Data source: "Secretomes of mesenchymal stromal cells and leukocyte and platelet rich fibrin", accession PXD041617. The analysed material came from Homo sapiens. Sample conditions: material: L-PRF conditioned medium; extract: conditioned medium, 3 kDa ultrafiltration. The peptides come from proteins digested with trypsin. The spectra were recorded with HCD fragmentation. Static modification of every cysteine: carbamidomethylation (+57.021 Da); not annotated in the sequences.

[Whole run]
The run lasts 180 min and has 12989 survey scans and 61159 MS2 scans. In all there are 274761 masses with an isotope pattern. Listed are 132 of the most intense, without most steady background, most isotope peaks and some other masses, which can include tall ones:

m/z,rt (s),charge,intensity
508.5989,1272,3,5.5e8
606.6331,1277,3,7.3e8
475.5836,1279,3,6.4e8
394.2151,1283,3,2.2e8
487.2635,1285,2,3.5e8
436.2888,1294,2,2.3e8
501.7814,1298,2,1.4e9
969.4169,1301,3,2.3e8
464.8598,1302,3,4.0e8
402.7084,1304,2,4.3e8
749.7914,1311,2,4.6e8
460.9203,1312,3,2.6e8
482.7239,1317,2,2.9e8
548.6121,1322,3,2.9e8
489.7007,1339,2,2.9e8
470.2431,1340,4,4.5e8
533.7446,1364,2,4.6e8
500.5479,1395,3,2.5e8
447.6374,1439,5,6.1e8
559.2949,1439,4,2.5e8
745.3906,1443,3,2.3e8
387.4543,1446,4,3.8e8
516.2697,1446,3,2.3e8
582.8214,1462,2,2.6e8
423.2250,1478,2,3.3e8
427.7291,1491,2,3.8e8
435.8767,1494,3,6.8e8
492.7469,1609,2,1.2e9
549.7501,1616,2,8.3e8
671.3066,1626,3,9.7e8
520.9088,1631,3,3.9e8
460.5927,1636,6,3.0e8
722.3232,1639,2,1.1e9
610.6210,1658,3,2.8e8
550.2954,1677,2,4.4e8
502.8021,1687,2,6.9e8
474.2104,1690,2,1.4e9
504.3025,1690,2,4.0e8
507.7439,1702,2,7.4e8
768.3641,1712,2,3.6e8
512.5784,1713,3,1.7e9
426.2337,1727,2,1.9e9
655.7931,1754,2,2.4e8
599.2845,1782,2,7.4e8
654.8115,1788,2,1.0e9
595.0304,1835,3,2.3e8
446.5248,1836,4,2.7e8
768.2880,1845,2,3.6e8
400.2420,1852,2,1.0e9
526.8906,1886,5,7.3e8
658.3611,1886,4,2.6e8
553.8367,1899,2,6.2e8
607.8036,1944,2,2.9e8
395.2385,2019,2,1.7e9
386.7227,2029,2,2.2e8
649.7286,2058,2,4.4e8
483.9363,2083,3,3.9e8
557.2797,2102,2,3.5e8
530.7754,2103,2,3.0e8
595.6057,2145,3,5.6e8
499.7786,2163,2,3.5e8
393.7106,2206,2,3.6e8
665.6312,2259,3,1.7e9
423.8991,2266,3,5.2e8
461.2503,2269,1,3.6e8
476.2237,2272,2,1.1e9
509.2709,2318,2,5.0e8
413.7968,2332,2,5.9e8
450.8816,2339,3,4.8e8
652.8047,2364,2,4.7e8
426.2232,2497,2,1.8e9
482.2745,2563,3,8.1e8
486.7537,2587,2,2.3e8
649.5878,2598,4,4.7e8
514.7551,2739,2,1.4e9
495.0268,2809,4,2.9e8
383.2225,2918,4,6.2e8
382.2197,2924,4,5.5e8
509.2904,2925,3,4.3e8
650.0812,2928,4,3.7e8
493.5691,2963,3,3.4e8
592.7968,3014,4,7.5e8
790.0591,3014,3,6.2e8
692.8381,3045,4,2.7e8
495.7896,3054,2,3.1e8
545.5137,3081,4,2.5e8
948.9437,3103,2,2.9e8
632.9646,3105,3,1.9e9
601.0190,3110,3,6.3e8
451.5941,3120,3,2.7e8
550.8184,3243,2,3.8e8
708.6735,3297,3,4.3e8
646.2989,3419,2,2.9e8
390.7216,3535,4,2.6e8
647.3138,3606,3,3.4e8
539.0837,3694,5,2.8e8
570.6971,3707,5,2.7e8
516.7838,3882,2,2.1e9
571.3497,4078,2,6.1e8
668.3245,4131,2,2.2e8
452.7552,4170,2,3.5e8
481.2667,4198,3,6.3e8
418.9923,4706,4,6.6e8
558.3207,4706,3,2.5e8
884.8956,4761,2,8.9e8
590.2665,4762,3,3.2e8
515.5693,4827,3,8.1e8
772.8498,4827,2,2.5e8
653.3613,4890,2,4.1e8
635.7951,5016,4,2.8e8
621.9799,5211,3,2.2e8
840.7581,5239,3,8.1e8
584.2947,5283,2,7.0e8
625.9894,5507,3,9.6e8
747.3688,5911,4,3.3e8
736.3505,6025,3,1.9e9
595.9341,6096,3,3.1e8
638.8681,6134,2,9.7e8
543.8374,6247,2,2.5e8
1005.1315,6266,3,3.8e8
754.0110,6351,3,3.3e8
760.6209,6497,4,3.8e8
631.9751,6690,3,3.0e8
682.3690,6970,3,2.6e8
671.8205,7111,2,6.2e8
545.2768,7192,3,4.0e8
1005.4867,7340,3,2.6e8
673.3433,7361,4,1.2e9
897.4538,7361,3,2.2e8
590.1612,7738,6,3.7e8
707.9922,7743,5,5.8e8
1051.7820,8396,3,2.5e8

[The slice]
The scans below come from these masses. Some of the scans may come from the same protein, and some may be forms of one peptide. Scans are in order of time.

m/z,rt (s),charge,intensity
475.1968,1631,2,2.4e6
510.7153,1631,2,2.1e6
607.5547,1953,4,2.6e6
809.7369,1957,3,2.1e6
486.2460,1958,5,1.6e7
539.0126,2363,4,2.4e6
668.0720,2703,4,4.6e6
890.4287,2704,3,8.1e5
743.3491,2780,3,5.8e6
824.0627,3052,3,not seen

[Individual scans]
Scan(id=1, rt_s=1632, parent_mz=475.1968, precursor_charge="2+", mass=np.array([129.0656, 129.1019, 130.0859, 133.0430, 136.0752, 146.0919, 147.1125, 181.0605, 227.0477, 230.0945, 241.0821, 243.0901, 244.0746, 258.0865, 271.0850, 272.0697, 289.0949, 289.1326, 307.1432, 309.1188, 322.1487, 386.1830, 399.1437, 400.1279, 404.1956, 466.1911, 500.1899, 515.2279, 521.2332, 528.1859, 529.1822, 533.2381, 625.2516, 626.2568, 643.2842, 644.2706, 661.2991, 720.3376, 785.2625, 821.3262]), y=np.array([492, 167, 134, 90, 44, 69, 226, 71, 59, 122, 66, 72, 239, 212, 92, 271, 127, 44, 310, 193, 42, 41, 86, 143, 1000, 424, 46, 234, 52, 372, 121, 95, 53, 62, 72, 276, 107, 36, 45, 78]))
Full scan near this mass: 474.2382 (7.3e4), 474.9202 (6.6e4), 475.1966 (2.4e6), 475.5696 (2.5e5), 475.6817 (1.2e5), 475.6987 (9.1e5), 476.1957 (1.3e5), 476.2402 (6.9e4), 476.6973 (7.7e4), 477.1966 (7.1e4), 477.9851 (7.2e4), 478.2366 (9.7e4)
Leading candidate: QCQEPCK (99%)
Peaks accounted for: y1 147.1125, y2 307.1432, y3 404.1956, y4 533.2381, y5 661.2991, y6 821.3262, b2 289.0949, y1-H2O 129.1019, y1-NH3 130.0859, y2-H2O 289.1326, y3-H2O 386.1830, y4-H2O 515.2279, y5-H2O 643.2842, y5-NH3 644.2706, y5-H2O^2 322.1487, b2-H2O 271.0850, b2-NH3 272.0697, b3-H2O 399.1437, b3-NH3 400.1279, b4-H2O 528.1859, b6-H2O 785.2625, p-H2O^2 466.1911, immonium C(cam) 133.0430

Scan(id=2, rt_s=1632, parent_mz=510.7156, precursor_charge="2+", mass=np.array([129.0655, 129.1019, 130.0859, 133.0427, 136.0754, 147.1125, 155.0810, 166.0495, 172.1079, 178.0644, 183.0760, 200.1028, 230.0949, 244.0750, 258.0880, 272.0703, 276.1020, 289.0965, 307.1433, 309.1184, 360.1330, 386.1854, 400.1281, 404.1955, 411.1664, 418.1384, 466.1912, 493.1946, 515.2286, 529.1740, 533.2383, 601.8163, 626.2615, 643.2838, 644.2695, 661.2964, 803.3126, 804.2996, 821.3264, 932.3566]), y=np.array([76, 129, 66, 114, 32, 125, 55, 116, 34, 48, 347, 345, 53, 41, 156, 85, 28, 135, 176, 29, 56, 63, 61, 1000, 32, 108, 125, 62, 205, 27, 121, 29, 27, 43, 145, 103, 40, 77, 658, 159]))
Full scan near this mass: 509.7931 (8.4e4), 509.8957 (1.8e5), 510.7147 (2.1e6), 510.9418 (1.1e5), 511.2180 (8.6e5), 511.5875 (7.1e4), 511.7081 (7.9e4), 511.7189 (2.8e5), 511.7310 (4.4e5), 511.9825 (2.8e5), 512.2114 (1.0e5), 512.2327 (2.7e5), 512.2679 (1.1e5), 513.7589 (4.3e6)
Relative to scan 1, this peptide measures about 71.04 Da heavier. The two peak together, so the shorter may have broken off the longer in the ion source. The peaks in common include that scan's y1, y2, y3, y4, y5 and y6. Shifted by that mass: scan 1's b2 to 360.1330 (b3 here).
Leading candidate: AQCQEPCK (99%)
Peaks accounted for: y1 147.1125, y2 307.1433, y3 404.1955, y4 533.2383, y5 661.2964, y6 821.3264, y6^2 411.1664, b2 200.1028, b3 360.1330, y1-H2O 129.1019, y1-NH3 130.0859, y3-H2O 386.1854, y4-H2O 515.2286, y5-H2O 643.2838, y5-NH3 644.2695, y6-H2O 803.3126, y6-NH3 804.2996, y7-NH3 932.3566, y7-H2O^2 466.1912, b2-NH3 183.0760, a2 172.1079, internal PC-CO 230.0949, internal PC 258.0880, internal QC 289.0965, internal CQE-H2O 400.1281, internal CQE 418.1384, immonium C(cam) 133.0427

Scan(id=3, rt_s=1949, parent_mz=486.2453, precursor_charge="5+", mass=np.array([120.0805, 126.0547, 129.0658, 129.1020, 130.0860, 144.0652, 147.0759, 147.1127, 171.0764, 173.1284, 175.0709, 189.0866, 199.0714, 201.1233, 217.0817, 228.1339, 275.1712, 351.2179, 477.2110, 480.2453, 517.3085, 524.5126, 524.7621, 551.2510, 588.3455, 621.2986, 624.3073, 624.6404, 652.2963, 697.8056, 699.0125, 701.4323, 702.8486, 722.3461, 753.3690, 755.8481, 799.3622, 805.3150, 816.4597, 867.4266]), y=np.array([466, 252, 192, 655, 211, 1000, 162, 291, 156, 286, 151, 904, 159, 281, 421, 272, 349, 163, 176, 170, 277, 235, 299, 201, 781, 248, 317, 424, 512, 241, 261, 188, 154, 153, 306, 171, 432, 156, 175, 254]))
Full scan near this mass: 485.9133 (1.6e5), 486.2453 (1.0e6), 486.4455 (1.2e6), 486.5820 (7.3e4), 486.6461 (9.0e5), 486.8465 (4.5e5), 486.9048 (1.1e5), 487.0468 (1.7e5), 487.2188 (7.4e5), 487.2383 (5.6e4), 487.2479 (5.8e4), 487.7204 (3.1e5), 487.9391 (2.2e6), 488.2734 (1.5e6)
Leading candidate: DTVQIHDITGKDCQDIANKGAK (99%)
Peaks accounted for: y1 147.1127, y3 275.1712, y5 517.3085, y6 588.3455, y7 701.4323, y7^2 351.2179, y8 816.4597, y13^2 702.8486, y14^2 753.3690, y16^2 867.4266, y17^3 624.3073, b2 217.0817, y1-H2O 129.1020, y1-NH3 130.0860, y2-NH3 201.1233, b2-H2O 199.0714, a2 189.0866, internal GA 129.0658, internal VQ 228.1339, y17^3 isotope 624.6404

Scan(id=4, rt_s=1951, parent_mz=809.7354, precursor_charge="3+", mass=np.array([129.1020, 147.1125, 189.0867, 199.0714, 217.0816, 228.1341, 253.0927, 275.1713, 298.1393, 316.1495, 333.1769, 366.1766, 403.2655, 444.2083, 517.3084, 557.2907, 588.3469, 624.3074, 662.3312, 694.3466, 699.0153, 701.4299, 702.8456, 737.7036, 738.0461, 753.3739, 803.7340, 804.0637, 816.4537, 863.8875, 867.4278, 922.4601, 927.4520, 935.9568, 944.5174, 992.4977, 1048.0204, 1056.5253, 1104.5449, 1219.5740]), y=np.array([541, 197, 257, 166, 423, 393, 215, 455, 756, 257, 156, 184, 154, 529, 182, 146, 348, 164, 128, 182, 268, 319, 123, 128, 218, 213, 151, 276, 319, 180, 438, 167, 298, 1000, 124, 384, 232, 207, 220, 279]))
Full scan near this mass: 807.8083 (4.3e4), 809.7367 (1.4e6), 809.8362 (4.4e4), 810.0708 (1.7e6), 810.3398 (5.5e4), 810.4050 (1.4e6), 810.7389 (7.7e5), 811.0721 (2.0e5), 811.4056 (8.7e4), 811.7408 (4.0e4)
Same neutral mass as scan 3, at another charge and at about the same time. Shared peaks include that scan's y3, y5, y6, y7, y8, y13^2, y14^2 and y16^2.
Leading candidate: DTVQIHDITGKDCQDIANKGAK (99%)
Peaks accounted for: y1 147.1125, y3 275.1713, y4 403.2655, y5 517.3084, y6 588.3469, y7 701.4299, y8 816.4537, y9 944.5174, y10 1104.5449, y11 1219.5740, y13^2 702.8456, y14^2 753.3739, y16^2 867.4278, y17^2 935.9568, y18^2 992.4977, y19^2 1056.5253, b2 217.0816, b3 316.1495, b4 444.2083, b5 557.2907, b6 694.3466, b8 922.4601, b12^2 662.3312, b15^2 863.8875, y1-H2O 129.1020, y19-NH3^2 1048.0204, b2-H2O 199.0714, b3-H2O 298.1393, a2 189.0867, p-H2O^3 803.7340, p-NH3^3 804.0637, internal VQ 228.1341, internal HD 253.0927, internal IHD 366.1766

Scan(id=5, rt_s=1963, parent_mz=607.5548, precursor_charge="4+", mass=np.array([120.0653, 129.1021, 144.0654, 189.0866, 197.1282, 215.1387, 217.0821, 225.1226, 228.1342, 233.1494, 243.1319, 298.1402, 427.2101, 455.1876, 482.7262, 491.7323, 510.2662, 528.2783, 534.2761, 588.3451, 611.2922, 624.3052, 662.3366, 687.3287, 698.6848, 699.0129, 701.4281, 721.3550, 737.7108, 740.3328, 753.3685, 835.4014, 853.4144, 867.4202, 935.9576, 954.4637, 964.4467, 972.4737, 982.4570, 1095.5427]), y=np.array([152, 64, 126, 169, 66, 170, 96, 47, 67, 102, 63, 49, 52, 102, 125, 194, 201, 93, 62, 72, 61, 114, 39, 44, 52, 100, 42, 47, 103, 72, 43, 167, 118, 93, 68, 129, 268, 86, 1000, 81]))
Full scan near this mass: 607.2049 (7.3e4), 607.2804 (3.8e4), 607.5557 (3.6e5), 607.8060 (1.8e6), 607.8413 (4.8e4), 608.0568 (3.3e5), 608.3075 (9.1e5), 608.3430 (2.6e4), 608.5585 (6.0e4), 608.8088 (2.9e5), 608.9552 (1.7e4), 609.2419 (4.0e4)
Same neutral mass as scan 3, at another charge and at about the same time. The peaks in common include that scan's b2, y6, y7, y14^2, y16^2 and y17^3.
Leading candidate: DTVQIHDITGKDCQDIANKGAK (90%)
Peaks accounted for: y6 588.3451, y7 701.4281, y14^2 753.3685, y16^2 867.4202, y17^2 935.9576, y17^3 624.3052, y20^3 737.7108, b2 217.0821, b12^2 662.3366, y1-H2O 129.1021, b3-H2O 298.1402, a2 189.0866

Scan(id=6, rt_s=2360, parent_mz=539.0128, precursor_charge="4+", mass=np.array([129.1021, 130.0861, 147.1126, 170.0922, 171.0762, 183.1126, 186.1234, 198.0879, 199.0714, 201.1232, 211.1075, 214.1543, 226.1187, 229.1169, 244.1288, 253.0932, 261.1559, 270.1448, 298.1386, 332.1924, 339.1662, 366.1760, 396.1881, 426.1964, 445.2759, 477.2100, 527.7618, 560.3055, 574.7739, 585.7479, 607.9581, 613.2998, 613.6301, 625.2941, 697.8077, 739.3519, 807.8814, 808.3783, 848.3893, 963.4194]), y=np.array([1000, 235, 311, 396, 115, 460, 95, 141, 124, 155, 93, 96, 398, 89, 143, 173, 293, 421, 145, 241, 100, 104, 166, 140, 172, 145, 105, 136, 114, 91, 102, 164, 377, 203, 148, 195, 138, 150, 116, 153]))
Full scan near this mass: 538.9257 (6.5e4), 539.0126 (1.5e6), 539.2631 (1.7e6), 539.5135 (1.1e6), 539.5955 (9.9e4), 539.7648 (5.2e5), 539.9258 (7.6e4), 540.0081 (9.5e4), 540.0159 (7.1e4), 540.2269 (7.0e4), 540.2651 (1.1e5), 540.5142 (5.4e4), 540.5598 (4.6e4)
Leading candidate: DT(-h2o)VQIHDITGKDCQDIANK (50%) / D(-h2o)TVQIHDITGKDCQDIANK (35%)
The site of the modification is ambiguous.
Peaks accounted for (first sequence): y1 147.1126, y2 261.1559, y3 332.1924, y4 445.2759, y5 560.3055, y7 848.3893, y8 963.4194, y10^2 574.7739, y11^2 625.2941, y13^2 739.3519, y14^2 807.8814, b2 199.0714, b3 298.1386, b4 426.1964, b7^2 396.1881, b16^3 607.9581, y1-H2O 129.1021, y1-NH3 130.0861, y2-NH3 244.1288, a2 171.0762, a3 270.1448, internal T(-h2o)V 183.1126, internal GK 186.1234, internal DI-CO 201.1232, internal DI 229.1169, internal HD 253.0932, internal IHD 366.1760, y14^2 isotope 808.3783

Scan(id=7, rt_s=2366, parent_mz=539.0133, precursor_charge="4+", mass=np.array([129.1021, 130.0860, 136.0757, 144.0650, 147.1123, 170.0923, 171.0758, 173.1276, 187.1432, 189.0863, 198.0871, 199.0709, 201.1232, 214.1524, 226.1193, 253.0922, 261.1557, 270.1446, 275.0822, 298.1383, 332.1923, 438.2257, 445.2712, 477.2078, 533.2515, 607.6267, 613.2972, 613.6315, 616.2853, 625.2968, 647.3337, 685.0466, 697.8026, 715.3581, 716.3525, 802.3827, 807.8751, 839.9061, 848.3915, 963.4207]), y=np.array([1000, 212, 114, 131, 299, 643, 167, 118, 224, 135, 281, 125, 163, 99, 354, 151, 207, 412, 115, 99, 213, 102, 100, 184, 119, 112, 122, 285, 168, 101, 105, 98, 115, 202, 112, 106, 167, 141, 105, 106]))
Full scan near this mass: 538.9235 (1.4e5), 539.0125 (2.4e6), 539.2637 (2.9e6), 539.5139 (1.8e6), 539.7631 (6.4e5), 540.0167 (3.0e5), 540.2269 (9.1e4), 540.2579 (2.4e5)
Leading candidate: DT(-h2o)VQIHDITGKDCQDIANK (45%) / D(-h2o)TVQIHDITGKDCQDIANK (30%) / DTVQIHDIT(-h2o)GKDCQDIANK (5%) / something else (20%)
The site of the modification is ambiguous.
Peaks accounted for (first sequence): y1 147.1123, y2 261.1557, y3 332.1923, y4 445.2712, y7 848.3915, y8 963.4207, y11^2 625.2968, y14^2 807.8751, b2 199.0709, b3 298.1383, y1-H2O 129.1021, y1-NH3 130.0860, y11-H2O^2 616.2853, a2 171.0758, a3 270.1446

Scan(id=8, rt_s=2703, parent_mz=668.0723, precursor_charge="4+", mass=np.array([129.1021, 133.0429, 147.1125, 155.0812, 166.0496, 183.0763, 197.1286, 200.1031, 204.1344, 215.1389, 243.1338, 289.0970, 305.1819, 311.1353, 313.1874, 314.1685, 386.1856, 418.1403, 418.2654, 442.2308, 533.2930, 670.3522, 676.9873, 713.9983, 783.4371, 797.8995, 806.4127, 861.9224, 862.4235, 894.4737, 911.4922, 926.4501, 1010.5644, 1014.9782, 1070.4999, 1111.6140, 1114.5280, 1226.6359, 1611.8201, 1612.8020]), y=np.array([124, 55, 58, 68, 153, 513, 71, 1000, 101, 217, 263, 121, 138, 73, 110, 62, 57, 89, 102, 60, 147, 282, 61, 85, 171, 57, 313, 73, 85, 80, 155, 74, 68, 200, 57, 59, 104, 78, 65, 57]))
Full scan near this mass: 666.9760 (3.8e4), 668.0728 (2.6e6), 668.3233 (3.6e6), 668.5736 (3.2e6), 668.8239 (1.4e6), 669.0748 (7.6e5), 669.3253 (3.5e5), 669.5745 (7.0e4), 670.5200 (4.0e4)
Leading candidate: AQLEAQCQEPCKDTVQIHDITGK (99%)
Peaks accounted for: y1 147.1125, y2 204.1344, y3 305.1819, y4 418.2654, y5 533.2930, y6 670.3522, y7 783.4371, y8 911.4922, y9 1010.5644, y10 1111.6140, y11 1226.6359, y14 1611.8201, y14^2 806.4127, y17^2 1014.9782, y17^3 676.9873, y19^2 1114.5280, b2 200.1031, b3 313.1874, b4 442.2308, y1-H2O 129.1021, y8-NH3 894.4737, y14-NH3^2 797.8995, y15-H2O^2 861.9224, y15-NH3^2 862.4235, y16-NH3^2 926.4501, y18-NH3^2 1070.4999, b2-NH3 183.0763, internal IT-H2O 197.1286, internal IT 215.1389, internal LE 243.1338, internal QC 289.0970, internal LEA 314.1685, internal PCK 386.1856, internal CQE 418.1403, immonium C(cam) 133.0429

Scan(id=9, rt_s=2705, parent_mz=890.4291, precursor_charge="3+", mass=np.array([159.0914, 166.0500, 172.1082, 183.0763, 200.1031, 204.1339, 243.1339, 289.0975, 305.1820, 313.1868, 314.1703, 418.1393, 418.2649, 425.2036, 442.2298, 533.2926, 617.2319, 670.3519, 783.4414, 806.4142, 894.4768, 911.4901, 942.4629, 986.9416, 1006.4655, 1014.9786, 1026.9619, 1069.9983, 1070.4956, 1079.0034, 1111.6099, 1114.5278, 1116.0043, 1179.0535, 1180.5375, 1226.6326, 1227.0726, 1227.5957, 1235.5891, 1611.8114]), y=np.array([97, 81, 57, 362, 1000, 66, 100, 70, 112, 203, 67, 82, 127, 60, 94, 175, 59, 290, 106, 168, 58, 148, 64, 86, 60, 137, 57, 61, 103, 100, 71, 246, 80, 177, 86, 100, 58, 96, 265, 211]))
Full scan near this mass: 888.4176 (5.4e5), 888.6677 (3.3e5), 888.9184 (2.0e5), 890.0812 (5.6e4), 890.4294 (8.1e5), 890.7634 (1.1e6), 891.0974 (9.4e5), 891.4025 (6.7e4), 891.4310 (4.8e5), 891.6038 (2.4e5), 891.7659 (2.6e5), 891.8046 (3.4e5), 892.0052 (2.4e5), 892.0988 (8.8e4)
The same neutral mass as scan 8, at another charge and at about the same time. Shared peaks include scan 8's y7, y8, y10, y11, y14, y14^2, y17^2 and y19^2.
Leading candidate: AQLEAQCQEPCKDTVQIHDITGK (99%)
Peaks accounted for: y2 204.1339, y3 305.1820, y4 418.2649, y5 533.2926, y6 670.3519, y7 783.4414, y8 911.4901, y10 1111.6099, y11 1226.6326, y14 1611.8114, y14^2 806.4142, y17^2 1014.9786, y18^2 1079.0034, y19^2 1114.5278, y20^2 1179.0535, y21^2 1235.5891, b2 200.1031, b3 313.1868, b4 442.2298, y8-NH3 894.4768, y17-NH3^2 1006.4655, y18-H2O^2 1069.9983, y18-NH3^2 1070.4956, y21-NH3^2 1227.0726, b2-NH3 183.0763, b4-NH3 425.2036, a2 172.1082, internal LE 243.1339, internal QC 289.0975, internal LEA 314.1703, internal CQE 418.1393

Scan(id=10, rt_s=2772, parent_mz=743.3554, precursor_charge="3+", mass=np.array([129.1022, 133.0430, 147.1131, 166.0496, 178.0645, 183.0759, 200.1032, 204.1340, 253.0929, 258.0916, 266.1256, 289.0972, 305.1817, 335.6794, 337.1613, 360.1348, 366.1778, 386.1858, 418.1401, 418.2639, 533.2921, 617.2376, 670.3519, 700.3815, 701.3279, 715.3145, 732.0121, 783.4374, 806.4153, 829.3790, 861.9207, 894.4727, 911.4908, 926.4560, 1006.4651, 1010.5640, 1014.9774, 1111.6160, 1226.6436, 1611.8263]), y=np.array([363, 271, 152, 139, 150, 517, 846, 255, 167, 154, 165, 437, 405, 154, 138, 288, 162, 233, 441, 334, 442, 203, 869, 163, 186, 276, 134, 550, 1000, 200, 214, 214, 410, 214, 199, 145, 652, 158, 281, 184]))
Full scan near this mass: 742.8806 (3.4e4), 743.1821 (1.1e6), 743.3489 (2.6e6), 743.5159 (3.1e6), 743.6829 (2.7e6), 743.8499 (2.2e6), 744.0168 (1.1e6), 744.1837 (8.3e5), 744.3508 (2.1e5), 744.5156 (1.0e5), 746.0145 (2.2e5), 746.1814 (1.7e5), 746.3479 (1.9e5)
Relative to scan 8, the neutral mass is about 441.22 Da lighter. Recurring here: scan 8's y7, y8, y9, y10, y11, y14, y14^2 and y17^2.
Leading candidate: AQCQEPCKDTVQIHDITGK (99%)
Peaks accounted for: y1 147.1131, y2 204.1340, y3 305.1817, y4 418.2639, y5 533.2921, y6 670.3519, y6^2 335.6794, y7 783.4374, y8 911.4908, y9 1010.5640, y10 1111.6160, y11 1226.6436, y14 1611.8263, y14^2 806.4153, y17^2 1014.9774, b2 200.1032, b3 360.1348, b5 617.2376, y1-H2O 129.1022, y8-NH3 894.4727, y15-H2O^2 861.9207, y16-NH3^2 926.4560, y17-NH3^2 1006.4651, b2-NH3 183.0759, internal HD 253.0929, internal PC 258.0916, internal QC 289.0972, internal IHD 366.1778, internal PCK 386.1858, internal CQE 418.1401, internal PCKDTV 701.3279, immonium C(cam) 133.0430

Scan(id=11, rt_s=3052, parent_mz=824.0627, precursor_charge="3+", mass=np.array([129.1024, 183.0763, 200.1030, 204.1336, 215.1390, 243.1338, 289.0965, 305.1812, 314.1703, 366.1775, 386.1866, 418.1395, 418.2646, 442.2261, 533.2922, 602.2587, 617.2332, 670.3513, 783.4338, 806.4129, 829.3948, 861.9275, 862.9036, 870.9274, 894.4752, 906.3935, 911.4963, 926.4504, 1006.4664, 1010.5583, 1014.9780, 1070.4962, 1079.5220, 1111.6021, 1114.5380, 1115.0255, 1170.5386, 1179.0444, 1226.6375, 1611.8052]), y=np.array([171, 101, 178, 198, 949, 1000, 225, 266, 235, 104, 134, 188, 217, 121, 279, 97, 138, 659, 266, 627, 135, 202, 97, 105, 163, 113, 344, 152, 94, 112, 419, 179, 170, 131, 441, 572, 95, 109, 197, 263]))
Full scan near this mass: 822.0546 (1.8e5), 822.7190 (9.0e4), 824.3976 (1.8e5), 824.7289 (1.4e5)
Compared with scan 8, the neutral mass is about 199.09 Da lighter. Recurring here: scan 8's y7, y8, y9, y10, y11, y14, y14^2 and y17^2. Shifted by that mass: scan 8's b4 to 243.1338 (b2 here).
Leading candidate: LEAQCQEPCKDTVQIHDITGK (99%)
Peaks accounted for: y2 204.1336, y3 305.1812, y4 418.2646, y5 533.2922, y6 670.3513, y7 783.4338, y8 911.4963, y9 1010.5583, y10 1111.6021, y11 1226.6375, y14 1611.8052, y14^2 806.4129, y15^2 870.9274, y17^2 1014.9780, y20^2 1179.0444, b2 243.1338, b3 314.1703, b4 442.2261, b5 602.2587, y1-H2O 129.1024, y8-NH3 894.4752, y15-H2O^2 861.9275, y16-NH3^2 926.4504, y17-NH3^2 1006.4664, y18-NH3^2 1070.4962, y20-NH3^2 1170.5386, a2 215.1390, internal AQ 200.1030, internal QC 289.0965, internal IHD 366.1775, internal PCK 386.1866, internal CQE 418.1395

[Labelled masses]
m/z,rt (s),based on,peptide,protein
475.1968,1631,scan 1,QCQEPCK,FGG
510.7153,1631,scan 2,AQCQEPCK,FGG
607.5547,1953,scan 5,DTVQIHDITGKDCQDIANKGAK,FGG
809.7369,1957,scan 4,DTVQIHDITGKDCQDIANKGAK,FGG
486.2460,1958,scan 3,DTVQIHDITGKDCQDIANKGAK,FGG
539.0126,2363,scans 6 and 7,DT(-h2o)VQIHDITGKDCQDIANK (site uncertain),FGG
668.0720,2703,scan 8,AQLEAQCQEPCKDTVQIHDITGK,FGG
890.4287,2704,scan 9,AQLEAQCQEPCKDTVQIHDITGK,FGG
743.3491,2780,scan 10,AQCQEPCKDTVQIHDITGK,FGG
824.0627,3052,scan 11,LEAQCQEPCKDTVQIHDITGK,FGG

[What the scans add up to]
- Scans 1, 2, 3, 4, 5, 6, 7, 8, 9, 10 and 11: 7 peptides of Fibrinogen gamma chain (FGG, P02679). These scans cover residues 155-188 of its 453 residues.